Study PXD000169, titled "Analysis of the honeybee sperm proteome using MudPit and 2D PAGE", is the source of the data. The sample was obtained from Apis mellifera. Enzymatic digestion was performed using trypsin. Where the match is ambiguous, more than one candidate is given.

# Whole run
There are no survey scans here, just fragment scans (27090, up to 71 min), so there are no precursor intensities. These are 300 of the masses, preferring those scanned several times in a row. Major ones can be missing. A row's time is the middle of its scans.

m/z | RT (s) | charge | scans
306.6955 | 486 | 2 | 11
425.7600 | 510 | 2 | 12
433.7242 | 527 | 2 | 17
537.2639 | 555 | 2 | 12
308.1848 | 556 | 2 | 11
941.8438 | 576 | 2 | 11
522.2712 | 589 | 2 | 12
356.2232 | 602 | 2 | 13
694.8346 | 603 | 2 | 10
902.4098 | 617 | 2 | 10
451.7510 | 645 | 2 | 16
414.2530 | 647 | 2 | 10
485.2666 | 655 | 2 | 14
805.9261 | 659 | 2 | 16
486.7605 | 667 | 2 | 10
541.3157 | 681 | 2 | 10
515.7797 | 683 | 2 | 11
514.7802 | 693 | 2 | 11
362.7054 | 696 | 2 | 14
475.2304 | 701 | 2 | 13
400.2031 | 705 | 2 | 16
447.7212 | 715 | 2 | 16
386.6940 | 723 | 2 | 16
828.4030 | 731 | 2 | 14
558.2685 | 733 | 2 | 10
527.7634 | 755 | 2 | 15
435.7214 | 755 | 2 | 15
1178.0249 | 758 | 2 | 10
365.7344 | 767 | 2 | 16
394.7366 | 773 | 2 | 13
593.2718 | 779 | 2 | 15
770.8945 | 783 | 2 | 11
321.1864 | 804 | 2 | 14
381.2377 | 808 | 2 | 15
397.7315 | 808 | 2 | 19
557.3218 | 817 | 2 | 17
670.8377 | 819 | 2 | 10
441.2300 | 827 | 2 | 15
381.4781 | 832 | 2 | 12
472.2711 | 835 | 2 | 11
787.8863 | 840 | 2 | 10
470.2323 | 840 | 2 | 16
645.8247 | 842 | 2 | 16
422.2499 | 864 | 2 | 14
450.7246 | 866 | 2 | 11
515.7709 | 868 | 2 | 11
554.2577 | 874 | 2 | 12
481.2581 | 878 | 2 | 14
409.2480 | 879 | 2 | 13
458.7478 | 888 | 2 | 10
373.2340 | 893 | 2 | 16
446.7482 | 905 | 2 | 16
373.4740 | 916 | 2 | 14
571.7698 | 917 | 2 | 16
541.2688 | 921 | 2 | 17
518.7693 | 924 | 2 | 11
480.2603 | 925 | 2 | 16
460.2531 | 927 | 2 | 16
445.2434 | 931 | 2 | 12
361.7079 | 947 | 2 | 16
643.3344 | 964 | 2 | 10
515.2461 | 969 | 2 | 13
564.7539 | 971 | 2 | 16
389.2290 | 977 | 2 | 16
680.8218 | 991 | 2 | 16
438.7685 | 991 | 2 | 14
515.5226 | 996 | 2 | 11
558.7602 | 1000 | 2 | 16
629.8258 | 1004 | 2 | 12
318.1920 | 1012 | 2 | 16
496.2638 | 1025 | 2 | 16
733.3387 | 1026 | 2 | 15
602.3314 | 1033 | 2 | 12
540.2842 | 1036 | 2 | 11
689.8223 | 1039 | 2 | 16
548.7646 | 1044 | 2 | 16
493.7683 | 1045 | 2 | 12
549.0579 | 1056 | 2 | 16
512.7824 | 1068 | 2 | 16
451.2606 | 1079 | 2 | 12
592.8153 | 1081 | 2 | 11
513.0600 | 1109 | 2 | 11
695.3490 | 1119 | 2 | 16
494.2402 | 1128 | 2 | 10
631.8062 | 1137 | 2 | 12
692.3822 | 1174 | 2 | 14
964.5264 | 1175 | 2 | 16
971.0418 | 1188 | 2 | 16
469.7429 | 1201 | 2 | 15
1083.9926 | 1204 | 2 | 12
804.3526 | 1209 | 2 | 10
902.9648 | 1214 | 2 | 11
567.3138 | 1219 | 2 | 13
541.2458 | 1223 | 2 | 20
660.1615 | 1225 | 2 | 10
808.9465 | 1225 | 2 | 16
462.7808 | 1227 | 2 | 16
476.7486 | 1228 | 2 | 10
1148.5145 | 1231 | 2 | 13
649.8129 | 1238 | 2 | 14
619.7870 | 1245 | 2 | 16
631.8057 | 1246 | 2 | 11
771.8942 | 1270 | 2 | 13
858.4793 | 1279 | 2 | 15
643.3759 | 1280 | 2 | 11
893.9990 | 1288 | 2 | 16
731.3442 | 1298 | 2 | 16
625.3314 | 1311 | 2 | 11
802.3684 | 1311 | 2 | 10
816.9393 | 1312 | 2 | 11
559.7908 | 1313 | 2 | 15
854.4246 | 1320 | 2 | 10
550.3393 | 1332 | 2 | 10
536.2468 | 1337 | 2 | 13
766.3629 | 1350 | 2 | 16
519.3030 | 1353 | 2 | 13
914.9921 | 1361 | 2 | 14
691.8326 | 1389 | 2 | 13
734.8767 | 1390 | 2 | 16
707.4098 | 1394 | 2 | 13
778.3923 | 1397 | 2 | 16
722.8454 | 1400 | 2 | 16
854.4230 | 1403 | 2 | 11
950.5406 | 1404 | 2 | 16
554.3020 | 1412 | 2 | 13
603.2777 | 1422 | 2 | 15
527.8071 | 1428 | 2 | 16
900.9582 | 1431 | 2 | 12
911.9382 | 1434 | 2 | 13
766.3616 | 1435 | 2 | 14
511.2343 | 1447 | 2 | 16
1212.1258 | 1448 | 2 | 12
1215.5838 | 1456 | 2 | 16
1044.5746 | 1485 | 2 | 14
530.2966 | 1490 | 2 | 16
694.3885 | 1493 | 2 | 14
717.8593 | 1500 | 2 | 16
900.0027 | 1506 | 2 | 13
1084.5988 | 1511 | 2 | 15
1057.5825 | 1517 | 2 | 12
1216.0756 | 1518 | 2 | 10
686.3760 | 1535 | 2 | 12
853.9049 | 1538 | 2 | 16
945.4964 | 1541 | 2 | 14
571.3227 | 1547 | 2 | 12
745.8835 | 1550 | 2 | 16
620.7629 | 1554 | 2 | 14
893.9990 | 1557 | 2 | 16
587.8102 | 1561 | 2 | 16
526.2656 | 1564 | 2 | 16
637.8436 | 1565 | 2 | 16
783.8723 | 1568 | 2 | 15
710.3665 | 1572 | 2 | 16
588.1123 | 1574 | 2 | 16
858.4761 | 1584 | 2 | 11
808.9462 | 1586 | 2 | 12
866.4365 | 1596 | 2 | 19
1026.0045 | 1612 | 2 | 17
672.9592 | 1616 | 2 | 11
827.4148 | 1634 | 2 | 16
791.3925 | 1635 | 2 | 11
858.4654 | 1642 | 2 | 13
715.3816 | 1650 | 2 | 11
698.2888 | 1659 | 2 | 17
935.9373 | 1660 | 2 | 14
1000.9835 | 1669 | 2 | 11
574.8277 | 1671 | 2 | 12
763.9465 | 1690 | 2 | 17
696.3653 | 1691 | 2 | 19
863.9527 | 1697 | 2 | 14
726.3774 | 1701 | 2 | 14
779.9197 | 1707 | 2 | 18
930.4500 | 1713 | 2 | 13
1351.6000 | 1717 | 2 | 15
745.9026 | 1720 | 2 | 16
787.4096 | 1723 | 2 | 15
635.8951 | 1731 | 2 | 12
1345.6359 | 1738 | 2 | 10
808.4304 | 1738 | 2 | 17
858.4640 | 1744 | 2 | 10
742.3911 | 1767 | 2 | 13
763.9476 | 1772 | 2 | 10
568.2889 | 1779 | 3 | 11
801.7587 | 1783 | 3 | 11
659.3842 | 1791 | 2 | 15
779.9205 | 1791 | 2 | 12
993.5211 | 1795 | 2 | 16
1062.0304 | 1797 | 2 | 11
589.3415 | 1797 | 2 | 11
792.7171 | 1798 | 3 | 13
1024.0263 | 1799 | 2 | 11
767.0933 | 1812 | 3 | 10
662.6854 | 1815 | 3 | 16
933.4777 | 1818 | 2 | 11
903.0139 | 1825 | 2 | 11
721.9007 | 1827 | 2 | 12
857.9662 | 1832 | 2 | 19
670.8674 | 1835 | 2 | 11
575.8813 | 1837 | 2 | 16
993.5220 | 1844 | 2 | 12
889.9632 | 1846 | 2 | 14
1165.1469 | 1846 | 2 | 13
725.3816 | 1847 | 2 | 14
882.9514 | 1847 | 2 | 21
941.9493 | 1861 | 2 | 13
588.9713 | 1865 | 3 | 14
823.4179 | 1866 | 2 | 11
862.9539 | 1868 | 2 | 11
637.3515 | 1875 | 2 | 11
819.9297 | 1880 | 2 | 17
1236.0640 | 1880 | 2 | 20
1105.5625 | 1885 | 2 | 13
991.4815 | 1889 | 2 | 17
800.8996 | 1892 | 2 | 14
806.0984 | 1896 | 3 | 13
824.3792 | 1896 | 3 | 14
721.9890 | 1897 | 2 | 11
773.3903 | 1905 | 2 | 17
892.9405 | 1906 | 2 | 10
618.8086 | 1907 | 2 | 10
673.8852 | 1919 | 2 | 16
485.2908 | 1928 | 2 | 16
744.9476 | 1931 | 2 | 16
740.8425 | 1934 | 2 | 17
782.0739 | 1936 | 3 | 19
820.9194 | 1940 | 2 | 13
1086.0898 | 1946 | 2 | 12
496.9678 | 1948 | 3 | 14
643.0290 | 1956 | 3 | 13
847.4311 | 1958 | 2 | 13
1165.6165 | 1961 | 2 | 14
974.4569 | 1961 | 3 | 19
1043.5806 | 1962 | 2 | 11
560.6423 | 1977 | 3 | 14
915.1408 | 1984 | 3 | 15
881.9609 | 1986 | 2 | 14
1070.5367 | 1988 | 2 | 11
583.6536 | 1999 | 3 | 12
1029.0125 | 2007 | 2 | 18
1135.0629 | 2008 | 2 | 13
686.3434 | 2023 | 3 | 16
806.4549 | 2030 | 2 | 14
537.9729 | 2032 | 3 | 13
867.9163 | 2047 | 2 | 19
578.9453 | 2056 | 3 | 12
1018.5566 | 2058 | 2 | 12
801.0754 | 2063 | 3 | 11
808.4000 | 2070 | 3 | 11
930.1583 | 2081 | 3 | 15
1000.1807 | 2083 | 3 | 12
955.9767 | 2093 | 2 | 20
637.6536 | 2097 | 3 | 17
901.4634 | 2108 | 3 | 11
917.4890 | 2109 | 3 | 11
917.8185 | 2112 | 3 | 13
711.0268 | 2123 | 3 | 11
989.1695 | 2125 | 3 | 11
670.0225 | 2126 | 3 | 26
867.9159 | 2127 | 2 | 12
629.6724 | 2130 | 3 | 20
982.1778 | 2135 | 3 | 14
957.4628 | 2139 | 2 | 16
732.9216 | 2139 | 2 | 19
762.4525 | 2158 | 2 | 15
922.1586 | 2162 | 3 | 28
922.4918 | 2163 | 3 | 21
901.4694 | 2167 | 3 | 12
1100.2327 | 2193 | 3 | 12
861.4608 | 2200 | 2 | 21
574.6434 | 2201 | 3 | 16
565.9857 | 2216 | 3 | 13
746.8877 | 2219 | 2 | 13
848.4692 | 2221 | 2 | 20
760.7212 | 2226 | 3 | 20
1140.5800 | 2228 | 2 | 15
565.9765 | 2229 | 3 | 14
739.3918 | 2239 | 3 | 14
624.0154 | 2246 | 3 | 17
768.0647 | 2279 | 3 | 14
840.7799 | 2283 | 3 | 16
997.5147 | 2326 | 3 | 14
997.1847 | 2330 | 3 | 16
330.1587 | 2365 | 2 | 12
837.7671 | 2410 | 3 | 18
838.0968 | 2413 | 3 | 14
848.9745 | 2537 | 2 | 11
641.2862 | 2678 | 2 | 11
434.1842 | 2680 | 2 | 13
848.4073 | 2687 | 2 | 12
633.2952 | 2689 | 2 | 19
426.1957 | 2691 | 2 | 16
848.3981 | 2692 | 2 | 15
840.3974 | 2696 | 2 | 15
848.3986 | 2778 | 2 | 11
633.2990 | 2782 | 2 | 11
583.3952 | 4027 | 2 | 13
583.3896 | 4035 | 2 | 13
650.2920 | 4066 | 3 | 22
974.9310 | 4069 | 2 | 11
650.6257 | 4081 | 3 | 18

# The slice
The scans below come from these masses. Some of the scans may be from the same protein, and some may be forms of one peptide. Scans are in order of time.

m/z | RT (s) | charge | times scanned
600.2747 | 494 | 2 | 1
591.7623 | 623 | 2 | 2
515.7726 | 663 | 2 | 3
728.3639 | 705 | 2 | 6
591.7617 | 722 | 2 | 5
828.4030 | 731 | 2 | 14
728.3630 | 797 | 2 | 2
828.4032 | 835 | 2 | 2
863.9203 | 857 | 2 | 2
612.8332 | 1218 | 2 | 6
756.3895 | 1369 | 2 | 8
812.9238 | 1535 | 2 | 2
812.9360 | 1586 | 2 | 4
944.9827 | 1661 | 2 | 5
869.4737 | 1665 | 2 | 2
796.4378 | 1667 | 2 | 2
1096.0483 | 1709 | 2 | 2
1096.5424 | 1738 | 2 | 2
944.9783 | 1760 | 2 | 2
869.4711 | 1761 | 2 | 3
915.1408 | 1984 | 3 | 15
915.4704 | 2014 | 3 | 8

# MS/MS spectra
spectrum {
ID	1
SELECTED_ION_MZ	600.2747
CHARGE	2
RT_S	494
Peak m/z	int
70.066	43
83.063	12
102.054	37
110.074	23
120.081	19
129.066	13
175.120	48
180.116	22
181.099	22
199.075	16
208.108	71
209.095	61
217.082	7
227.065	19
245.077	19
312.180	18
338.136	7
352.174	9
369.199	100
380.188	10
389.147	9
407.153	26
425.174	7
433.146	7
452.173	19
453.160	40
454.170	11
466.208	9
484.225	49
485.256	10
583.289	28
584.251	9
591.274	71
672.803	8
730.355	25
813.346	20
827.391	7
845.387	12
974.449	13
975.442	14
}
Possible identities:
1) QPEDFVDGHR: 0.99
Source protein: L-lactate dehydrogenase A-like 6A (411189, A0A7M7R5B5)
Peak identities: 70.066 is imm P; 102.054 is imm E; 110.074 is imm H; 120.081 is imm F; 175.120 is y1; 208.108 is b2-H2O; 209.095 is b2-NH3; 217.082 is internal ED-CO; 227.065 is internal ED-H2O; 245.077 is internal ED; 312.180 is y2; 338.136 is b3-NH3; 352.174 is y3-NH3; 369.199 is y3; 452.173 is b4-H2O; 453.160 is b4-NH3; 454.170 is b4-NH3 iso1; 466.208 is y4-H2O; 484.225 is y4; 583.289 is y5; 591.274 is parent-H2O++; 730.355 is y6; 813.346 is b7-H2O; 827.391 is y7-H2O; 845.387 is y7; 974.449 is y8; 975.442 is y8 iso1

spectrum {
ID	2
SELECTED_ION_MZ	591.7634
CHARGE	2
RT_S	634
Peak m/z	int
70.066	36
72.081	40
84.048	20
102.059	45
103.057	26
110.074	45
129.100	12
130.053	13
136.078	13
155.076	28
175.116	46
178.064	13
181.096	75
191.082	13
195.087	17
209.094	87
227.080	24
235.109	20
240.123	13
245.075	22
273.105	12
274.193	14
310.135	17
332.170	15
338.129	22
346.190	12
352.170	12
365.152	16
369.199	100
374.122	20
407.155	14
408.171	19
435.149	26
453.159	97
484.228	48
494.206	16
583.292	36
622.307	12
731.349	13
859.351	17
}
Relative to scan 1, this peptide measures about 17.02 Da lighter. Recurring here: scan 1's y1, y3, y4 and y5.
Possible identities:
1) (pyro)-QPEDFVDGHR: 0.99
Source protein: L-lactate dehydrogenase A-like 6A (411189, A0A7M7R5B5)
Peak identities: 70.066 is imm P; 72.081 is imm V; 110.074 is imm H; 175.116 is y1; 181.096 is a2; 191.082 is b2-H2O; 195.087 is internal GH; 209.094 is b2; 245.075 is internal ED; 310.135 is a3; 338.129 is b3; 352.170 is y3-NH3; 369.199 is y3; 435.149 is b4-H2O; 453.159 is b4; 484.228 is y4; 583.292 is y5

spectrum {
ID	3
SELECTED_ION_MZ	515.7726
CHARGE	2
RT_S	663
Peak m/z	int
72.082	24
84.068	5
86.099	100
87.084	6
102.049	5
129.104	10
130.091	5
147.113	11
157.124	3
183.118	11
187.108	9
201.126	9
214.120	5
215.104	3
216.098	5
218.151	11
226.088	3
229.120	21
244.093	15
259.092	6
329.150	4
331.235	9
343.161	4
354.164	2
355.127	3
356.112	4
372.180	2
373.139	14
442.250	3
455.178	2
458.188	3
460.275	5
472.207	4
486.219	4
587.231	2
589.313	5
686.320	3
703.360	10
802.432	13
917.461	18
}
Possible identities:
1) IDVNEELAK: 0.99
Source protein: L-lactate dehydrogenase A-like 6A (411189, A0A7M7R5B5)
Peak identities: 72.082 is imm V; 86.099 is imm L/I; 129.104 is y1-H2O; 147.113 is y1; 187.108 is internal DV-CO; 201.126 is a2; 214.120 is internal VN; 215.104 is internal DV; 216.098 is internal NE-CO; 218.151 is y2; 229.120 is b2; 244.093 is internal NE; 259.092 is internal EE; 329.150 is internal DVN; 331.235 is y3; 343.161 is internal VNE; 354.164 is internal EEL-H2O; 355.127 is internal NEE-H2O; 372.180 is internal EEL; 373.139 is internal NEE; 458.188 is internal DVNE; 460.275 is y4; 472.207 is internal VNEE; 486.219 is internal NEEL; 589.313 is y5; 703.360 is y6; 802.432 is y7; 917.461 is y8

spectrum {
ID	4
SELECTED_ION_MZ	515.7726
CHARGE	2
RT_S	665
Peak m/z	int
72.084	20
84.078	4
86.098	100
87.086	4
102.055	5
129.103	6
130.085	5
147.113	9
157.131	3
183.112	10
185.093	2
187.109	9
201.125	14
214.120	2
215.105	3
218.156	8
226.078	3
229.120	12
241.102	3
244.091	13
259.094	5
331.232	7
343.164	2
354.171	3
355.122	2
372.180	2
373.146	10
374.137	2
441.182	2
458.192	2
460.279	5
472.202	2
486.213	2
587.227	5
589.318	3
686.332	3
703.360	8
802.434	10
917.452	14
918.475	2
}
The same precursor as scan 3 and at about the same time. The peaks in common include that scan's y1, y2, y3, y4, y5, y6, y7 and y8.
Possible identities:
1) IDVNEELAK: 0.99
Source protein: L-lactate dehydrogenase A-like 6A (411189, A0A7M7R5B5)
Peak identities: 72.084 is imm V; 84.078 is imm K-NH3; 86.098 is imm L/I; 102.055 is imm E; 129.103 is y1-H2O; 130.085 is y1-NH3; 147.113 is y1; 187.109 is internal DV-CO; 201.125 is a2; 214.120 is internal VN; 215.105 is internal DV; 218.156 is y2; 226.078 is internal NE-H2O; 229.120 is b2; 244.091 is internal NE; 259.094 is internal EE; 331.232 is y3; 343.164 is internal VNE; 354.171 is internal EEL-H2O; 372.180 is internal EEL; 458.192 is internal DVNE; 460.279 is y4; 472.202 is internal VNEE; 486.213 is internal NEEL; 589.318 is y5; 686.332 is y6-NH3; 703.360 is y6; 802.434 is y7; 917.452 is y8

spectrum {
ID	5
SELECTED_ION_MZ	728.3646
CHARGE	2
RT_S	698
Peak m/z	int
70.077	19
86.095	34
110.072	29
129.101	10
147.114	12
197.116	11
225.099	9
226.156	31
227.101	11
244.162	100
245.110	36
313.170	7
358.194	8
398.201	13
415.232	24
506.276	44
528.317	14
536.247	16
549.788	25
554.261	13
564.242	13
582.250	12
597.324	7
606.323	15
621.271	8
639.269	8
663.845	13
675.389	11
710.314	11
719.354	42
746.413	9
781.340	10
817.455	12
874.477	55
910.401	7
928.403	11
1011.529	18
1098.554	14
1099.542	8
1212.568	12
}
Possible identities:
1) EDISHGAAFLGNPK: 0.99
Source protein: L-lactate dehydrogenase A-like 6A (411189, A0A7M7R5B5)
Peak identities: 86.095 is imm L/I; 110.072 is imm H; 129.101 is y1-H2O; 147.114 is y1; 225.099 is internal SH; 226.156 is y2-H2O; 244.162 is y2; 398.201 is y4-NH3; 415.232 is y4; 506.276 is y10++; 528.317 is y5; 549.788 is y11++; 554.261 is a5; 564.242 is b5-H2O; 582.250 is b5; 597.324 is y12-H2O++; 606.323 is y12++; 621.271 is b6-H2O; 639.269 is b6; 663.845 is y13++; 675.389 is y6; 710.314 is b7; 719.354 is parent-H2O++; 746.413 is y7; 781.340 is b8; 817.455 is y8; 874.477 is y9; 910.401 is b9-H2O; 928.403 is b9; 1011.529 is y10; 1098.554 is b11; 1099.542 is b11 iso1; 1212.568 is b12

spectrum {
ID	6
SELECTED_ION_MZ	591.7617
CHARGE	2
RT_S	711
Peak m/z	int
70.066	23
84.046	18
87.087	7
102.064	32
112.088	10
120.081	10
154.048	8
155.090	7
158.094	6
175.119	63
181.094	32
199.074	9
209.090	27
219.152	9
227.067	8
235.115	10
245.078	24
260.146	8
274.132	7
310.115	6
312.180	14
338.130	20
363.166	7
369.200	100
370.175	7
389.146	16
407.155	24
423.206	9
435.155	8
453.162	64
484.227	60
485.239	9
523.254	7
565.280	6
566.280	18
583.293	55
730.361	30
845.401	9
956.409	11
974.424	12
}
Same precursor as scan 2. The peaks in common include scan 2's b2, b3, b4, y1, y3, y4 and y5.
Possible identities:
1) (pyro)-QPEDFVDGHR: 0.99
Source protein: L-lactate dehydrogenase A-like 6A (411189, A0A7M7R5B5)
Peak identities: 70.066 is imm P; 84.046 is a1; 112.088 is imm R-NH3; 120.081 is imm F; 158.094 is y1-NH3; 175.119 is y1; 181.094 is a2; 209.090 is b2; 227.067 is internal ED-H2O; 245.078 is internal ED; 310.115 is internal DGH; 312.180 is y2; 338.130 is b3; 369.200 is y3; 423.206 is y7++; 435.155 is b4-H2O; 453.162 is b4; 484.227 is y4; 565.280 is y5-H2O; 566.280 is y5-NH3; 583.293 is y5; 730.361 is y6; 845.401 is y7; 956.409 is y8-H2O; 974.424 is y8

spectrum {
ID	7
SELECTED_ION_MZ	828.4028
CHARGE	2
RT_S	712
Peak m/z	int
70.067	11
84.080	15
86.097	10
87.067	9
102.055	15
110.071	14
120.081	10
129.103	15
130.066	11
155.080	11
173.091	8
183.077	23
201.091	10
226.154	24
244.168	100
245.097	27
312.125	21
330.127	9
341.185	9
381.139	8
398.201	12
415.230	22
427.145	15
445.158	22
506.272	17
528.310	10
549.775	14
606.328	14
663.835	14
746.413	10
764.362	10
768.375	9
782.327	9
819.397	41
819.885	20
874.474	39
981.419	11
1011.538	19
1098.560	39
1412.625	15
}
Against scan 5, this peptide measures about 200.08 Da heavier. The peaks in common include that scan's y5, y7, y9, y10, y10++, y11++, y12++ and y13++. Shifted by that mass: that scan's b5 to 782.327 (b7 here), b8 to 981.419 (b10 here), b12 to 1412.625 (b14 here).
Possible identities:
1) EAEDISHGAAFLGNPK: 0.99
Source protein: L-lactate dehydrogenase A-like 6A (411189, A0A7M7R5B5)
Peak identities: 70.067 is imm P; 84.080 is imm K-NH3; 86.097 is imm L/I; 102.055 is a1; 110.071 is imm H; 120.081 is imm F; 129.103 is y1-H2O; 173.091 is a2; 183.077 is b2-H2O; 201.091 is b2; 226.154 is y2-H2O; 244.168 is y2; 312.125 is b3-H2O; 330.127 is b3; 341.185 is y3-NH3; 398.201 is y4-NH3; 415.230 is y4; 427.145 is b4-H2O; 445.158 is b4; 506.272 is y10++; 528.310 is y5; 549.775 is y11++; 606.328 is y12++; 663.835 is y13++; 746.413 is y7; 782.327 is b7; 819.397 is parent-H2O++; 819.885 is parent-NH3++; 874.474 is y9; 981.419 is b10; 1011.538 is y10; 1098.560 is y11; 1412.625 is b14

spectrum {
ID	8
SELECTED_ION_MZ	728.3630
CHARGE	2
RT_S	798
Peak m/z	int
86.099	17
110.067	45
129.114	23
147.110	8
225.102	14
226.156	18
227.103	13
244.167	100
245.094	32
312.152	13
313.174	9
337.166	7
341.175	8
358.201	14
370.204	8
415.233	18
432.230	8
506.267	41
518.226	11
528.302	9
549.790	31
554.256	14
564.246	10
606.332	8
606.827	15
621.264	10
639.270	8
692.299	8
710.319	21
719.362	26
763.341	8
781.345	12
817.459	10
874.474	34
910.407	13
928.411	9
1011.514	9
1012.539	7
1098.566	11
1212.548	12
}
The same precursor as scan 5, but 2 min later. Shared peaks include scan 5's y2, y4, y8, y9, y10, y10++, y11++ and y12++.
Possible identities:
1) EDISHGAAFLGNPK: 0.99
Source protein: L-lactate dehydrogenase A-like 6A (411189, A0A7M7R5B5)
Peak identities: 86.099 is imm L/I; 147.110 is y1; 226.156 is y2-H2O; 244.167 is y2; 337.166 is internal HGAA; 341.175 is y3-NH3; 358.201 is y3; 415.233 is y4; 506.267 is y10++; 528.302 is y5; 549.790 is y11++; 564.246 is b5-H2O; 606.332 is y12++; 621.264 is b6-H2O; 639.270 is b6; 692.299 is b7-H2O; 710.319 is b7; 719.362 is parent-H2O++; 763.341 is b8-H2O; 781.345 is b8; 817.459 is y8; 874.474 is y9; 910.407 is b9-H2O; 928.411 is b9; 1011.514 is y10; 1098.566 is y11; 1212.548 is b12

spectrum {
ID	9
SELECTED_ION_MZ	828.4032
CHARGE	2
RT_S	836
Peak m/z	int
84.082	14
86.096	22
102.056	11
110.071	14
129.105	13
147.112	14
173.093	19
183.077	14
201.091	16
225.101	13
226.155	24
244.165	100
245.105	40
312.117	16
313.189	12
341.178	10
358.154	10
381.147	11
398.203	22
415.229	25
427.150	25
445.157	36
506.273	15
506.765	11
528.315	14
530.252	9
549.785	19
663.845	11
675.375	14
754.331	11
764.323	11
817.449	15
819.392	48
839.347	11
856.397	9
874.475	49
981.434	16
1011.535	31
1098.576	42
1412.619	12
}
The same precursor as scan 7, but 2 min later. The peaks in common include that scan's y4, y5, y9, y10, y10++, y11, y11++ and y13++.
Possible identities:
1) EAEDISHGAAFLGNPK: 0.99
Source protein: L-lactate dehydrogenase A-like 6A (411189, A0A7M7R5B5)
Peak identities: 84.082 is imm K-NH3; 86.096 is imm L/I; 102.056 is a1; 110.071 is imm H; 129.105 is y1-H2O; 147.112 is y1; 173.093 is a2; 183.077 is b2-H2O; 201.091 is b2; 225.101 is internal SH; 226.155 is y2-H2O; 244.165 is y2; 312.117 is b3-H2O; 341.178 is y3-NH3; 398.203 is y4-NH3; 415.229 is y4; 427.150 is b4-H2O; 445.157 is b4; 506.273 is y10++; 528.315 is y5; 549.785 is y11++; 663.845 is y13++; 675.375 is y6; 764.323 is b7-H2O; 817.449 is y8; 819.392 is parent-H2O++; 839.347 is b8; 874.475 is y9; 981.434 is b10; 1011.535 is y10; 1098.576 is y11; 1412.619 is b14

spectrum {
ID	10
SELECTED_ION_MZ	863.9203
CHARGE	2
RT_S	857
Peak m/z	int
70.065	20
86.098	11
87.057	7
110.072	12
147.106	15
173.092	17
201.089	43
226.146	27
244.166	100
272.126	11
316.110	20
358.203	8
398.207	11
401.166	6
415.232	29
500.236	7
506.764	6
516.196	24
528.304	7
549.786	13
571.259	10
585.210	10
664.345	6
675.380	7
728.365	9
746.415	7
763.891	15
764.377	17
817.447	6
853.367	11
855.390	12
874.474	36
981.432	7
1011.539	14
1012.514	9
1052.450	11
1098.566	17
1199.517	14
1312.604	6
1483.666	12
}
Relative to scan 9, the neutral mass is about 71.03 Da heavier. Shared peaks include that scan's y4, y5, y6, y8, y9, y10, y11 and y11++. Shifted by that mass: that scan's b2 to 272.126 (b3 here), b4 to 516.196 (b5 here), b10 to 1052.450 (b11 here), b14 to 1483.666 (b15 here).
Possible identities:
1) AEAEDISHGAAFLGNPK: 0.99
Source protein: L-lactate dehydrogenase A-like 6A (411189, A0A7M7R5B5)
Peak identities: 70.065 is imm P; 86.098 is imm L/I; 87.057 is imm N; 110.072 is imm H; 173.092 is a2; 201.089 is b2; 244.166 is y2; 272.126 is b3; 316.110 is internal AED; 358.203 is y3; 398.207 is y4-NH3; 401.166 is b4; 415.232 is y4; 516.196 is b5; 528.304 is y5; 549.786 is y11++; 675.380 is y6; 728.365 is y14++; 746.415 is y7; 763.891 is y15++; 817.447 is y8; 853.367 is b8; 855.390 is parent-NH3++; 874.474 is y9; 981.432 is b10; 1011.539 is y10; 1052.450 is b11; 1098.566 is y11; 1199.517 is b12; 1312.604 is b13; 1483.666 is b15

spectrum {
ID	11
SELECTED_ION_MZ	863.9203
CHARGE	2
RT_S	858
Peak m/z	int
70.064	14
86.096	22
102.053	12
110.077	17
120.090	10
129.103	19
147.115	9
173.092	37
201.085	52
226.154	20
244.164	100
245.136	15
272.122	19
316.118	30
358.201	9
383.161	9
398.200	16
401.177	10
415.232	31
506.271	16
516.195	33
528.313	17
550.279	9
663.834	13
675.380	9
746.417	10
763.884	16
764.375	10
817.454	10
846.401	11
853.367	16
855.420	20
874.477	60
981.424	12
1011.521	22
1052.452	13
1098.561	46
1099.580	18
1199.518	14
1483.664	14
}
Same precursor as scan 10 and at about the same time. Recurring here: that scan's y5, y6, y7, y8, y9, y10, y11 and y15++.
Possible identities:
1) AEAEDISHGAAFLGNPK: 0.99
Source protein: L-lactate dehydrogenase A-like 6A (411189, A0A7M7R5B5)
Peak identities: 70.064 is imm P; 86.096 is imm L/I; 102.053 is imm E; 129.103 is y1-H2O; 147.115 is y1; 173.092 is a2; 201.085 is b2; 226.154 is y2-H2O; 244.164 is y2; 272.122 is b3; 316.118 is internal AED; 358.201 is y3; 383.161 is b4-H2O; 398.200 is y4-NH3; 401.177 is b4; 415.232 is y4; 506.271 is y10++; 516.195 is b5; 528.313 is y5; 663.834 is y13++; 675.380 is y6; 746.417 is y7; 763.884 is y15++; 764.375 is y15++ iso1; 817.454 is y8; 853.367 is b8; 855.420 is parent-NH3++; 874.477 is y9; 981.424 is b10; 1011.521 is y10; 1052.452 is b11; 1098.561 is y11; 1099.580 is y11 iso1; 1199.518 is b12; 1483.664 is b15

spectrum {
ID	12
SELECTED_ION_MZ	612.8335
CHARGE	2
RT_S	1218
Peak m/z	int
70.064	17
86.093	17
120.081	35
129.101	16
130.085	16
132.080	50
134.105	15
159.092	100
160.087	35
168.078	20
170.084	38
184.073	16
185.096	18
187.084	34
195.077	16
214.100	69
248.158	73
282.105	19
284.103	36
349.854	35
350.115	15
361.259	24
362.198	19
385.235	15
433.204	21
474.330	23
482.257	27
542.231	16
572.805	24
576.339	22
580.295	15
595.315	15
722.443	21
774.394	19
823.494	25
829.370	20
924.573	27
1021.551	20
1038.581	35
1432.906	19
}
Possible identities:
1) WNTTTFLLTK: 0.99
Source protein: L-lactate dehydrogenase A-like 6A (411189, A0A7M7R5B5)
Peak identities: 120.081 is imm F; 129.101 is y1-H2O; 130.085 is y1-NH3; 159.092 is imm W; 248.158 is y2; 284.103 is b2-NH3; 474.330 is y4; 722.443 is y6; 823.494 is y7; 1021.551 is y9-NH3; 1038.581 is y9

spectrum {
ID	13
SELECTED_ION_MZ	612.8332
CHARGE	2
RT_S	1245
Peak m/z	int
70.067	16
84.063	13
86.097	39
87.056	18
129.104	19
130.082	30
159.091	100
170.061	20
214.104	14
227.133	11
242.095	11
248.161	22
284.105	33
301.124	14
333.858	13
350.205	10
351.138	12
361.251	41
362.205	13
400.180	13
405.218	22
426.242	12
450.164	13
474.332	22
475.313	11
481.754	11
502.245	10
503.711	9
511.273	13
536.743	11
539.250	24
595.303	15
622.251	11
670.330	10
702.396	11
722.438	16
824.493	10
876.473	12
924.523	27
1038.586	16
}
The same precursor as scan 12 and at about the same time. The peaks in common include that scan's y2, y4, y6 and y9.
Possible identities:
1) WNTTTFLLTK: 0.99
Source protein: L-lactate dehydrogenase A-like 6A (411189, A0A7M7R5B5)
Peak identities: 86.097 is imm L/I; 87.056 is imm N; 129.104 is y1-H2O; 130.082 is y1-NH3; 159.091 is imm W; 248.161 is y2; 284.105 is b2-NH3; 301.124 is b2; 361.251 is y3; 362.205 is internal TFL; 474.332 is y4; 511.273 is y9-NH3++; 722.438 is y6; 924.523 is y8; 1038.586 is y9

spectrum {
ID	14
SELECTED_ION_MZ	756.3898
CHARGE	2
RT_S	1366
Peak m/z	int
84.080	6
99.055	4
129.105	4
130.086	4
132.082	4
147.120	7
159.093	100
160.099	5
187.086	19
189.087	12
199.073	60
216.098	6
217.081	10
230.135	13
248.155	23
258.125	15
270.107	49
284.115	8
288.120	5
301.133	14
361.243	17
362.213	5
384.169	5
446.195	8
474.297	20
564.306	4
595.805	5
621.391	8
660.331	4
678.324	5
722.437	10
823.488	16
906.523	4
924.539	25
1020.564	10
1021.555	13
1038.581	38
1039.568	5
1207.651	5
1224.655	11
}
Compared with scan 12, the neutral mass is about 287.11 Da heavier. Recurring here: that scan's y2, y6, y7 and y9.
Possible identities:
1) DTAWNTTTFLLTK: 0.99
Source protein: L-lactate dehydrogenase A-like 6A (411189, A0A7M7R5B5)
Peak identities: 84.080 is imm K-NH3; 129.105 is y1-H2O; 130.086 is y1-NH3; 159.093 is imm W; 160.099 is imm W iso1; 189.087 is a2; 199.073 is b2-H2O; 216.098 is internal NT; 217.081 is b2; 248.155 is y2; 258.125 is internal AW; 270.107 is b3-H2O; 288.120 is b3; 301.133 is internal WN; 361.243 is y3; 621.391 is y5; 722.437 is y6; 823.488 is y7; 906.523 is y8-H2O; 924.539 is y8; 1020.564 is y9-H2O; 1021.555 is y9-NH3; 1038.581 is y9; 1039.568 is y9 iso1; 1207.651 is y10-NH3; 1224.655 is y10

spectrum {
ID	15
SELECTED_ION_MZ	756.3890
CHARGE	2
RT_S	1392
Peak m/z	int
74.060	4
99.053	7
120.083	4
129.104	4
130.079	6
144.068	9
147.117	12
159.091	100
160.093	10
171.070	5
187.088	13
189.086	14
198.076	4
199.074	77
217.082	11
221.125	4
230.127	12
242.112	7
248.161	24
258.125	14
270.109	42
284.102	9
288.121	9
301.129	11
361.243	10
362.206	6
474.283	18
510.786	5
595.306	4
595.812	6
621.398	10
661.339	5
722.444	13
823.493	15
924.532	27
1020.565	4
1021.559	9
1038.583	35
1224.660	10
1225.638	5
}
The same precursor as scan 14 and at about the same time. The peaks in common include that scan's y2, y3, y5, y6, y7, y8, y9 and y10.
Possible identities:
1) DTAWNTTTFLLTK: 0.99
Source protein: L-lactate dehydrogenase A-like 6A (411189, A0A7M7R5B5)
Peak identities: 74.060 is imm T; 120.083 is imm F; 129.104 is y1-H2O; 159.091 is imm W; 160.093 is imm W iso1; 189.086 is a2; 199.074 is b2-H2O; 217.082 is b2; 230.127 is internal AW-CO; 248.161 is y2; 258.125 is internal AW; 270.109 is b3-H2O; 288.121 is b3; 301.129 is internal WN; 361.243 is y3; 362.206 is internal TFL; 510.786 is y9-H2O++; 621.398 is y5; 722.444 is y6; 823.493 is y7; 924.532 is y8; 1020.565 is y9-H2O; 1021.559 is y9-NH3; 1038.583 is y9; 1224.660 is y10

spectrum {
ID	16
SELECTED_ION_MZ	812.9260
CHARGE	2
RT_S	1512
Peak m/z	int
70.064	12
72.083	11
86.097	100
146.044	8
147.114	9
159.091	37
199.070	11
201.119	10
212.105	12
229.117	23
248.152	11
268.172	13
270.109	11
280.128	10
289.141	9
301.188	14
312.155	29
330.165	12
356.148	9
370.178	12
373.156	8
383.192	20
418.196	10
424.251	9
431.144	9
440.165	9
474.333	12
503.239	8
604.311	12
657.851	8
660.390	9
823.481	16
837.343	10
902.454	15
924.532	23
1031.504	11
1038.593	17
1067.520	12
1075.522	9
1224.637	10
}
Compared with scan 14, the neutral mass is about 113.07 Da heavier. Shared peaks include scan 14's y2, y7, y8, y9 and y10.
Possible identities:
1) LDTAWNTTTFLLTK: 0.99
Source protein: L-lactate dehydrogenase A-like 6A (411189, A0A7M7R5B5)
Peak identities: 86.097 is imm L/I; 147.114 is y1; 159.091 is imm W; 201.119 is a2; 229.117 is b2; 248.152 is y2; 312.155 is b3-H2O; 330.165 is b3; 383.192 is b4-H2O; 418.196 is internal NTTT; 474.333 is y4; 604.311 is y10-NH3++; 823.481 is y7; 924.532 is y8; 1038.593 is y9; 1224.637 is y10

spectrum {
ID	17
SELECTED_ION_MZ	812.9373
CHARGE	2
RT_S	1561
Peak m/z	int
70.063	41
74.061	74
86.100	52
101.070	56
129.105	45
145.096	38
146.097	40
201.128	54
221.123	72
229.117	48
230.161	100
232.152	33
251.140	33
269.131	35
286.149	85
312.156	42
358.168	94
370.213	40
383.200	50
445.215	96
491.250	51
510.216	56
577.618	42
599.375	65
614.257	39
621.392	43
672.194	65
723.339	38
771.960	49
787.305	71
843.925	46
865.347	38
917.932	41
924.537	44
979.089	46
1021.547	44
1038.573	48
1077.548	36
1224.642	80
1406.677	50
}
Same precursor as scan 16. Shared peaks include scan 16's b2, y8, y9 and y10.
Possible identities:
1) LDTAWNTTTFLLTK: 0.90
Source protein: L-lactate dehydrogenase A-like 6A (411189, A0A7M7R5B5)
Peak identities: 74.061 is imm T; 229.117 is b2; 312.156 is b3-H2O; 621.392 is y5; 924.537 is y8; 1021.547 is y9-NH3; 1038.573 is y9; 1224.642 is y10

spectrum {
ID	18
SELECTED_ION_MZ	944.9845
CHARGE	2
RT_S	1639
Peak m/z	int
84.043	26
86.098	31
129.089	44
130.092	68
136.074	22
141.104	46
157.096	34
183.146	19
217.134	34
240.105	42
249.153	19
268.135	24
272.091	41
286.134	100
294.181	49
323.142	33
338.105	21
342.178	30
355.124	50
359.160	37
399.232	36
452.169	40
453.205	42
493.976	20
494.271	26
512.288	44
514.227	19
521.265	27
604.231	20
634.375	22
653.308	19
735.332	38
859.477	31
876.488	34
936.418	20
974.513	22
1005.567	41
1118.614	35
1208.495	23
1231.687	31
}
Possible identities:
1) EQDPSTLLEQNLNIFK: 0.90
Source protein: L-lactate dehydrogenase A-like 6A (411189, A0A7M7R5B5)
Peak identities: 84.043 is imm E-H2O; 86.098 is imm L/I; 240.105 is b2-H2O; 286.134 is internal PST; 294.181 is y2; 342.178 is internal NLN; 355.124 is b3-H2O; 452.169 is b4-H2O; 494.271 is y8-H2O++; 634.375 is y5; 859.477 is y7-NH3; 876.488 is y7; 1005.567 is y8; 1118.614 is y9; 1231.687 is y10

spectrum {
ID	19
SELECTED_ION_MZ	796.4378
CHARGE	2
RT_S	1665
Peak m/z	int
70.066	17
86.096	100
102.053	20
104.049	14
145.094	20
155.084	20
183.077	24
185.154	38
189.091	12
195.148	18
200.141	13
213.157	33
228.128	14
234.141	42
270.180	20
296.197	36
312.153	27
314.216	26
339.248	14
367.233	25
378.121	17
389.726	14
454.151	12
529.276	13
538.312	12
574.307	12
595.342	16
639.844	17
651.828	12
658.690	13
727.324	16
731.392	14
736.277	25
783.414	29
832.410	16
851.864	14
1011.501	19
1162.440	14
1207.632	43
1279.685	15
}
Possible identities:
1) IVTAPVDILSYAAMK: 0.85
2) anything else: 0.15
Source protein: L-lactate dehydrogenase A-like 6A (411189, A0A7M7R5B5)
Peak identities: 70.066 is imm P; 86.096 is imm L/I; 195.148 is b2-H2O; 213.157 is b2; 296.197 is b3-H2O; 312.153 is internal PVD; 314.216 is b3; 367.233 is b4-H2O; 639.844 is y12++; 731.392 is y14-NH3++; 783.414 is y7; 1011.501 is y9; 1207.632 is y11

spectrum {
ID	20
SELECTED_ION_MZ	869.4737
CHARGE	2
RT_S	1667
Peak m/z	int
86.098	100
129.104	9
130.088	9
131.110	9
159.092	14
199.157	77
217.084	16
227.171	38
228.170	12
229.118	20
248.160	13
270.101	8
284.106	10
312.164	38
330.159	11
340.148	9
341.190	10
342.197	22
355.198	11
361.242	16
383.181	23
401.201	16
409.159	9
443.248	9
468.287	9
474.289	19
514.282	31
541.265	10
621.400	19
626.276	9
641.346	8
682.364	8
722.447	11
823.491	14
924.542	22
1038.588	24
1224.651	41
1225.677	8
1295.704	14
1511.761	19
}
Compared with scan 17, this peptide measures about 113.07 Da heavier. Recurring here: that scan's y5, y8, y9 and y10. Moved by the same mass: scan 17's b2 to 342.197 (b3 here).
Possible identities:
1) LLDTAWNTTTFLLTK: 0.99
Source protein: L-lactate dehydrogenase A-like 6A (411189, A0A7M7R5B5)
Peak identities: 86.098 is imm L/I; 129.104 is y1-H2O; 130.088 is y1-NH3; 159.092 is imm W; 217.084 is internal DT; 227.171 is b2; 228.170 is b2 iso1; 229.118 is internal LD; 248.160 is y2; 330.159 is internal LDT; 342.197 is b3; 361.242 is y3; 401.201 is internal LDTA; 443.248 is b4; 514.282 is b5; 621.400 is y5; 682.364 is b6-H2O; 722.447 is y6; 823.491 is y7; 924.542 is y8; 1038.588 is y9; 1224.651 is y10; 1295.704 is y11; 1511.761 is y13

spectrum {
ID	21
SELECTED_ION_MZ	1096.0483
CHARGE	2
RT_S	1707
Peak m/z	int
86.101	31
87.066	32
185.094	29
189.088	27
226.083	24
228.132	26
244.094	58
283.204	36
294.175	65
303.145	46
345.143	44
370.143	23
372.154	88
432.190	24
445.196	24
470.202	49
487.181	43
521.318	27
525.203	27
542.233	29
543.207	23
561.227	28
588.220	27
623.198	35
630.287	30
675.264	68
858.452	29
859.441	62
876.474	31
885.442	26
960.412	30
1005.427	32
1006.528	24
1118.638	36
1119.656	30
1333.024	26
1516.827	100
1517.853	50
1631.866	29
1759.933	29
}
Relative to scan 18, the neutral mass is about 302.13 Da heavier. Recurring here: that scan's y2, y7 and y9.
Possible identities:
1) STNEQDPSTLLEQNLNIFK: 0.99
Source protein: L-lactate dehydrogenase A-like 6A (411189, A0A7M7R5B5)
Peak identities: 189.088 is b2; 294.175 is y2; 345.143 is internal TNE; 372.154 is internal NEQ; 432.190 is b4; 487.181 is internal NEQD; 521.318 is y4; 542.233 is b5-H2O; 543.207 is b5-NH3; 675.264 is b6; 859.441 is y7-NH3; 876.474 is y7; 960.412 is b9; 1118.638 is y9; 1119.656 is y9 iso1; 1516.827 is y13; 1517.853 is y13 iso1; 1631.866 is y14; 1759.933 is y15

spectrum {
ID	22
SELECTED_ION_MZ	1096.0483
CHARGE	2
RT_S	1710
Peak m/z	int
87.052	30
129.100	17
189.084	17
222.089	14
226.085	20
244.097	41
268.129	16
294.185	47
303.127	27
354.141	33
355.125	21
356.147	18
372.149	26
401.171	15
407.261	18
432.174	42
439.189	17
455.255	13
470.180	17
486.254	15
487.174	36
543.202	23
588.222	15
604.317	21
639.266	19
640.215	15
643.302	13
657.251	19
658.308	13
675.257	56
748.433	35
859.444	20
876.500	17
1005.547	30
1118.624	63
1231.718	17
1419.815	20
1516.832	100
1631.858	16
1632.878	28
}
Same precursor as scan 21 and at about the same time. Shared peaks include scan 21's b2, b6, y9, y13 and y14.
Possible identities:
1) STNEQDPSTLLEQNLNIFK: 0.99
Source protein: L-lactate dehydrogenase A-like 6A (411189, A0A7M7R5B5)
Peak identities: 129.100 is y1-H2O; 189.084 is b2; 226.085 is internal NE-H2O; 244.097 is internal NE; 294.185 is y2; 303.127 is b3; 354.141 is internal NEQ-H2O; 372.149 is internal NEQ; 401.171 is internal DPST; 407.261 is y3; 432.174 is b4; 455.255 is internal NLNI; 487.174 is internal NEQD; 543.202 is b5-NH3; 657.251 is b6-H2O; 675.257 is b6; 748.433 is y6; 859.444 is y7-NH3; 876.500 is y7; 1005.547 is y8; 1118.624 is y9; 1231.718 is y10; 1419.815 is y12; 1516.832 is y13; 1631.858 is y14; 1632.878 is y14 iso1

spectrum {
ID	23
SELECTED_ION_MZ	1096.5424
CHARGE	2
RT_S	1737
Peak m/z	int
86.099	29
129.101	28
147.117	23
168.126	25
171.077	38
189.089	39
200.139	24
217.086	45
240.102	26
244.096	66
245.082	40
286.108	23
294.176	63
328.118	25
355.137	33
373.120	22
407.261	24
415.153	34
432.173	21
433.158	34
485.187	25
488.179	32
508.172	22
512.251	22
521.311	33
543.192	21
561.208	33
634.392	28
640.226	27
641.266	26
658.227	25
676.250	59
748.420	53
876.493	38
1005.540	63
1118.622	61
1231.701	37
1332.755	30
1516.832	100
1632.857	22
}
Compared with scan 21, the neutral mass is about 0.99 Da heavier. The peaks in common include scan 21's b2, y2, y4, y7, y9 and y13. Shifted by that mass: that scan's b6 to 676.250.
Possible identities:
1) STN(deam)EQDPSTLLEQNLNIFK: 0.90
2) STNEQ(deam)DPSTLLEQNLNIFK: 0.05
Source protein: L-lactate dehydrogenase A-like 6A (411189, A0A7M7R5B5)
Peak identities (best match): 86.099 is imm L/I; 129.101 is y1-H2O; 147.117 is y1; 171.077 is b2-H2O; 189.089 is b2; 217.086 is internal TN(deam); 244.096 is internal QD; 286.108 is b3-H2O; 294.176 is y2; 407.261 is y3; 415.153 is b4-H2O; 433.158 is b4; 521.311 is y4; 543.192 is b5-H2O; 561.208 is b5; 634.392 is y5; 658.227 is b6-H2O; 676.250 is b6; 748.420 is y6; 876.493 is y7; 1005.540 is y8; 1118.622 is y9; 1231.701 is y10; 1332.755 is y11; 1516.832 is y13

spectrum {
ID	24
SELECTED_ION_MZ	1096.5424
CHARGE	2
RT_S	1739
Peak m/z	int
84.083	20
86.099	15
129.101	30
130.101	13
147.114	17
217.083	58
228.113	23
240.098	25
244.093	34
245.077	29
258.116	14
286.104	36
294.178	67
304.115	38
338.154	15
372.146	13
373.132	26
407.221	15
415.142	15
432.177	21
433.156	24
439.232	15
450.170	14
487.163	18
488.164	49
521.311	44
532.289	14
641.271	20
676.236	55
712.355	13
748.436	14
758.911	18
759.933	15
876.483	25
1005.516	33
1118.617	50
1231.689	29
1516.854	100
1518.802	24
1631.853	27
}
The same precursor as scan 23 and at about the same time. Recurring here: scan 23's y1, y2, y4, y6, y7, y9, y10 and y13.
Possible identities:
1) STN(deam)EQDPSTLLEQNLNIFK: 0.95
Source protein: L-lactate dehydrogenase A-like 6A (411189, A0A7M7R5B5)
Peak identities: 84.083 is imm K-NH3; 86.099 is imm L/I; 129.101 is y1-H2O; 147.114 is y1; 217.083 is internal TN(deam); 244.093 is internal QD; 245.077 is internal N(deam)E; 286.104 is b3-H2O; 294.178 is y2; 304.115 is b3; 372.146 is internal EQN; 373.132 is internal N(deam)EQ; 415.142 is b4-H2O; 433.156 is b4; 488.164 is internal N(deam)EQD; 521.311 is y4; 676.236 is b6; 748.436 is y6; 758.911 is y13++; 876.483 is y7; 1005.516 is y8; 1118.617 is y9; 1231.689 is y10; 1516.854 is y13; 1631.853 is y14

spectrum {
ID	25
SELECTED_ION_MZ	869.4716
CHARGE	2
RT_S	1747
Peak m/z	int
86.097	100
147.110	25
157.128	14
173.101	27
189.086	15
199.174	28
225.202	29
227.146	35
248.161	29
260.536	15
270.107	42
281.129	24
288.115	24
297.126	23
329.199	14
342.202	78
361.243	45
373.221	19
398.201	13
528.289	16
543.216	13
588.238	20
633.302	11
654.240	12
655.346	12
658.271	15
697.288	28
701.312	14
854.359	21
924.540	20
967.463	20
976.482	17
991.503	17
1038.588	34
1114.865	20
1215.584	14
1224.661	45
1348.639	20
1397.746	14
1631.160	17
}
The same precursor as scan 20. Shared peaks include scan 20's b3, y2, y3, y8, y9 and y10.
Possible identities:
1) LLDTAWNTTTFLLTK: 0.99
Source protein: L-lactate dehydrogenase A-like 6A (411189, A0A7M7R5B5)
Peak identities: 86.097 is imm L/I; 147.110 is y1; 248.161 is y2; 270.107 is internal DTA-H2O; 288.115 is internal DTA; 342.202 is b3; 361.243 is y3; 924.540 is y8; 1038.588 is y9; 1224.661 is y10

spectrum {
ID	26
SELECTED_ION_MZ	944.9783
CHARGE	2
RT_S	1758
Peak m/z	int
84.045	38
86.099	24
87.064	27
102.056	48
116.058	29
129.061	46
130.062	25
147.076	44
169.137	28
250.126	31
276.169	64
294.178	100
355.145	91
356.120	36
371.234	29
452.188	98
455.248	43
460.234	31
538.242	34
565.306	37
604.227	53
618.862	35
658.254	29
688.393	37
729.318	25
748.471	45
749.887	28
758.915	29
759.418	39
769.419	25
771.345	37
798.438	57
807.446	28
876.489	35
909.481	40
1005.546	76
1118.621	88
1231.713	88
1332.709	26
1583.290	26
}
Same precursor as scan 18, but 2 min later. Recurring here: scan 18's y2, y7, y8, y9 and y10.
Possible identities:
1) EQDPSTLLEQNLNIFK: 0.90
Source protein: L-lactate dehydrogenase A-like 6A (411189, A0A7M7R5B5)
Peak identities: 84.045 is imm E-H2O; 86.099 is imm L/I; 102.056 is a1; 276.169 is y2-H2O; 294.178 is y2; 356.120 is b3-NH3; 452.188 is b4-H2O; 658.254 is b6; 749.887 is y13-H2O++; 758.915 is y13++; 759.418 is y13++ iso1; 771.345 is b7; 807.446 is y14-H2O++; 876.489 is y7; 1005.546 is y8; 1118.621 is y9; 1231.713 is y10; 1332.709 is y11

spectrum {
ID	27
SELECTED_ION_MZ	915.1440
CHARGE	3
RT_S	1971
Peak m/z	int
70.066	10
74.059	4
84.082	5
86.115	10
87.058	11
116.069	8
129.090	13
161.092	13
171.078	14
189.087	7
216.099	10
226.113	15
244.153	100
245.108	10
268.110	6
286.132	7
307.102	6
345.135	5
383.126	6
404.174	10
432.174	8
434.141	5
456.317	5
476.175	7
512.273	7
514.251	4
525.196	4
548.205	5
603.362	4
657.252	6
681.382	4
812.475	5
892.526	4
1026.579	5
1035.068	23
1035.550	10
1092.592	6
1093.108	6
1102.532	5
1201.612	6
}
Possible identities:
1) STNEQDPSTLLEQNLNIFKDVIPK: 0.90
Source protein: L-lactate dehydrogenase A-like 6A (411189, A0A7M7R5B5)
Peak identities: 70.066 is imm P; 74.059 is y1++; 84.082 is imm K-NH3; 161.092 is a2; 171.078 is b2-H2O; 189.087 is b2; 345.135 is internal TNE; 404.174 is a4; 432.174 is b4; 456.317 is y4; 657.252 is b6-H2O; 892.526 is y15++; 1026.579 is y18-NH3++; 1035.068 is y18++; 1092.592 is y19++; 1093.108 is y19++ iso1

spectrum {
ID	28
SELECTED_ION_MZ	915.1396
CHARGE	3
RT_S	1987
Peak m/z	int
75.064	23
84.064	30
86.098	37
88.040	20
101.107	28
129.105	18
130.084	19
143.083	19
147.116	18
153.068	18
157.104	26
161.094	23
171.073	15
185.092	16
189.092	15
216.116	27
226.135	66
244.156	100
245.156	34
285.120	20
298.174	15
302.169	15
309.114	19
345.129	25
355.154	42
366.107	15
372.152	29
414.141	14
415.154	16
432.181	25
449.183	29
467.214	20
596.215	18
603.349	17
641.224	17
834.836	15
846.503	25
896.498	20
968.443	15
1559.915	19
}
Relative to scan 21, this peptide measures about 552.31 Da heavier. The peaks in common include scan 21's b2 and b4. Shifted by that mass: scan 21's y2 to 846.503 (y7 here).
Possible identities:
1) STNEQDPSTLLEQNLNIFKDVIPK: 0.60
2) anything else: 0.40
Source protein: L-lactate dehydrogenase A-like 6A (411189, A0A7M7R5B5), if the peptide is right
Peak identities: 86.098 is imm L/I; 88.040 is imm D; 101.107 is imm K; 129.105 is y1-H2O; 130.084 is y1-NH3; 147.116 is y1; 161.094 is a2; 171.073 is b2-H2O; 189.092 is b2; 244.156 is y2; 245.156 is y2 iso1; 285.120 is b3-H2O; 372.152 is internal NEQ; 415.154 is b4-NH3; 432.181 is b4; 846.503 is y7

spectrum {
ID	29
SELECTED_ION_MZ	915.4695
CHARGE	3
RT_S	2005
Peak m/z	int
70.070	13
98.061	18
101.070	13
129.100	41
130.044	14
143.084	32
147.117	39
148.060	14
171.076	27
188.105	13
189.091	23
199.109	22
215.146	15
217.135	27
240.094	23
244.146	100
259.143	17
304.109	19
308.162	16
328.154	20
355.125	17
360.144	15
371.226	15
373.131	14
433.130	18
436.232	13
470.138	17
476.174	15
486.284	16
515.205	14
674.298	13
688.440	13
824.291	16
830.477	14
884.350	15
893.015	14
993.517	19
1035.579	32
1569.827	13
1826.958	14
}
Possible identities:
1) STNEQDPSTLLEQN(deam)LNIFKDVIPK: 0.10
2) STNEQDPSTLLEQNLN(deam)IFKDVIPK: 0.10
3) STNEQDPSTLLEQ(deam)NLNIFKDVIPK: 0.05
4) anything else: 0.75
Source protein: L-lactate dehydrogenase A-like 6A (411189, A0A7M7R5B5), if the peptide is right
Peak identities (best match): 101.070 is imm Q; 129.100 is y1-H2O; 147.117 is y1; 171.076 is b2-H2O; 189.091 is b2; 893.015 is y15++; 1035.579 is y18++

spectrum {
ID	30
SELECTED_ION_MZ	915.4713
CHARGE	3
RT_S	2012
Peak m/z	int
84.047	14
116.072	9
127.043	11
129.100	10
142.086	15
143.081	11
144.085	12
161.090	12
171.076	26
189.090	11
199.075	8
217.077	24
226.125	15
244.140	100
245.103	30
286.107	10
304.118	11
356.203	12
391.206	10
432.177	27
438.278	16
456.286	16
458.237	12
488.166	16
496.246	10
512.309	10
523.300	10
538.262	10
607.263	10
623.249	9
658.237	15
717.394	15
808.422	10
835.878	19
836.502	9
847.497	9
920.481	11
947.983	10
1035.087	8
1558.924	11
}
Possible identities:
1) STN(deam)EQDPSTLLEQNLNIFKDVIPK: 0.25
2) STNEQ(deam)DPSTLLEQNLNIFKDVIPK: 0.10
3) STNEQDPSTLLEQNLNIFKDVIPK isolated at M+1: 0.05
4) anything else: 0.60
Source protein: L-lactate dehydrogenase A-like 6A (411189, A0A7M7R5B5), if the peptide is right
Peak identities (best match): 84.047 is imm E-H2O; 129.100 is y1-H2O; 161.090 is a2; 171.076 is b2-H2O; 189.090 is b2; 286.107 is b3-H2O; 304.118 is b3; 658.237 is b6-H2O; 1035.087 is y18++

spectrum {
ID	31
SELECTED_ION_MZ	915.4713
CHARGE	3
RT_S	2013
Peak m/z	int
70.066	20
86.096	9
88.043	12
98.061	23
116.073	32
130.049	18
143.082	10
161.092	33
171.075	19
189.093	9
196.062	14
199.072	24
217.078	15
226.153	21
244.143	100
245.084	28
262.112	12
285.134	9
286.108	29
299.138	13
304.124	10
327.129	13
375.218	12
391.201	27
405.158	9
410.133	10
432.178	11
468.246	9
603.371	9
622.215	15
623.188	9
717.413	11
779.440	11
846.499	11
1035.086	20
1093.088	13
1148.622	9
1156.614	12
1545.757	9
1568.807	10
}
Possible identities:
1) STN(deam)EQDPSTLLEQNLNIFKDVIPK: 0.45
2) STNEQDPSTLLEQNLNIFKDVIPK isolated at M+1: 0.25
3) STNEQ(deam)DPSTLLEQNLNIFKDVIPK: 0.05
4) anything else: 0.25
Source protein: L-lactate dehydrogenase A-like 6A (411189, A0A7M7R5B5), if the peptide is right
Peak identities (best match): 70.066 is imm P; 86.096 is imm L/I; 161.092 is a2; 171.075 is b2-H2O; 189.093 is b2; 226.153 is y2-H2O; 286.108 is b3-H2O; 304.124 is b3; 391.201 is internal FKD; 779.440 is y13++; 846.499 is y7; 1035.086 is y18++; 1156.614 is y20++

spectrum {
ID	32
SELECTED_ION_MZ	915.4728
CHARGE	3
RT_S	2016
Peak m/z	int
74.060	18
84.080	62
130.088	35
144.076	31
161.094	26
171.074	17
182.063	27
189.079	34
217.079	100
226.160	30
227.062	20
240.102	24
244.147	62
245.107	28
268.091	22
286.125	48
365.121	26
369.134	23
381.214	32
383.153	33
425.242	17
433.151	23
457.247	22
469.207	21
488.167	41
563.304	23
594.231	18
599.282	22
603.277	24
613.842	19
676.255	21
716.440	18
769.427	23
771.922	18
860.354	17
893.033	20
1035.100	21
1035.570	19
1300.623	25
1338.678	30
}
Possible identities:
1) STN(deam)EQDPSTLLEQNLNIFKDVIPK: 0.30
2) STNEQDPSTLLEQNLNIFKDVIPK isolated at M+1: 0.10
3) anything else: 0.60
Source protein: L-lactate dehydrogenase A-like 6A (411189, A0A7M7R5B5), if the peptide is right
Peak identities (best match): 74.060 is y1++; 84.080 is imm K-NH3; 130.088 is y1-NH3; 161.094 is a2; 171.074 is b2-H2O; 226.160 is y2-H2O; 433.151 is b4; 676.255 is b6; 860.354 is b8; 1035.100 is y18++

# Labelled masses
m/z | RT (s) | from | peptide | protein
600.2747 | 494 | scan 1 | QPEDFVDGHR | L-lactate dehydrogenase A-like 6A (A0A7M7R5B5)
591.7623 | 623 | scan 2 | (pyro)-QPEDFVDGHR | L-lactate dehydrogenase A-like 6A (A0A7M7R5B5)
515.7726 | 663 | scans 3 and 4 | IDVNEELAK | L-lactate dehydrogenase A-like 6A (A0A7M7R5B5)
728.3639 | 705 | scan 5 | EDISHGAAFLGNPK | L-lactate dehydrogenase A-like 6A (A0A7M7R5B5)
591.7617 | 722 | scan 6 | (pyro)-QPEDFVDGHR | L-lactate dehydrogenase A-like 6A (A0A7M7R5B5)
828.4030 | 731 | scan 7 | EAEDISHGAAFLGNPK | L-lactate dehydrogenase A-like 6A (A0A7M7R5B5)
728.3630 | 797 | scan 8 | EDISHGAAFLGNPK | L-lactate dehydrogenase A-like 6A (A0A7M7R5B5)
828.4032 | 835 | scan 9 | EAEDISHGAAFLGNPK | L-lactate dehydrogenase A-like 6A (A0A7M7R5B5)
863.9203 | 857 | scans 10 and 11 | AEAEDISHGAAFLGNPK | L-lactate dehydrogenase A-like 6A (A0A7M7R5B5)
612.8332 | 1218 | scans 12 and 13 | WNTTTFLLTK | L-lactate dehydrogenase A-like 6A (A0A7M7R5B5)
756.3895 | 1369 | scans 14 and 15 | DTAWNTTTFLLTK | L-lactate dehydrogenase A-like 6A (A0A7M7R5B5)
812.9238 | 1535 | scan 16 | LDTAWNTTTFLLTK | L-lactate dehydrogenase A-like 6A (A0A7M7R5B5)
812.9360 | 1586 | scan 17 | LDTAWNTTTFLLTK | L-lactate dehydrogenase A-like 6A (A0A7M7R5B5)
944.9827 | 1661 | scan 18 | EQDPSTLLEQNLNIFK | L-lactate dehydrogenase A-like 6A (A0A7M7R5B5)
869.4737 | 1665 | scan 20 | LLDTAWNTTTFLLTK | L-lactate dehydrogenase A-like 6A (A0A7M7R5B5)
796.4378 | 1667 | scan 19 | IVTAPVDILSYAAMK | L-lactate dehydrogenase A-like 6A (A0A7M7R5B5)
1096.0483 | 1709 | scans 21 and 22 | STNEQDPSTLLEQNLNIFK | L-lactate dehydrogenase A-like 6A (A0A7M7R5B5)
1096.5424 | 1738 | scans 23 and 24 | STN(deam)EQDPSTLLEQNLNIFK | L-lactate dehydrogenase A-like 6A (A0A7M7R5B5)
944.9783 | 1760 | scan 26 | EQDPSTLLEQNLNIFK | L-lactate dehydrogenase A-like 6A (A0A7M7R5B5)
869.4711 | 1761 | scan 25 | LLDTAWNTTTFLLTK | L-lactate dehydrogenase A-like 6A (A0A7M7R5B5)
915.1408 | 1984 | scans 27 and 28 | STNEQDPSTLLEQNLNIFKDVIPK | L-lactate dehydrogenase A-like 6A (A0A7M7R5B5)
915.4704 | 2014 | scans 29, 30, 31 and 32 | STN(deam)EQDPSTLLEQNLNIFKDVIPK (only a guess) | L-lactate dehydrogenase A-like 6A (A0A7M7R5B5), if the peptide is right

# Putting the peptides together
- Scans 1, 2, 3, 4, 5, 6, 7, 8, 9, 10, 11, 12, 13, 14, 15, 16, 17, 18, 19, 20, 21, 22, 23, 24, 25, 26 and 27: 13 peptides of L-lactate dehydrogenase A-like 6A (411189, A0A7M7R5B5). These scans cover residues 8-32, 63-88, 112-135 and 147-161 of its 348 residues. Scans 28, 29, 30, 31 and 32 may belong here too.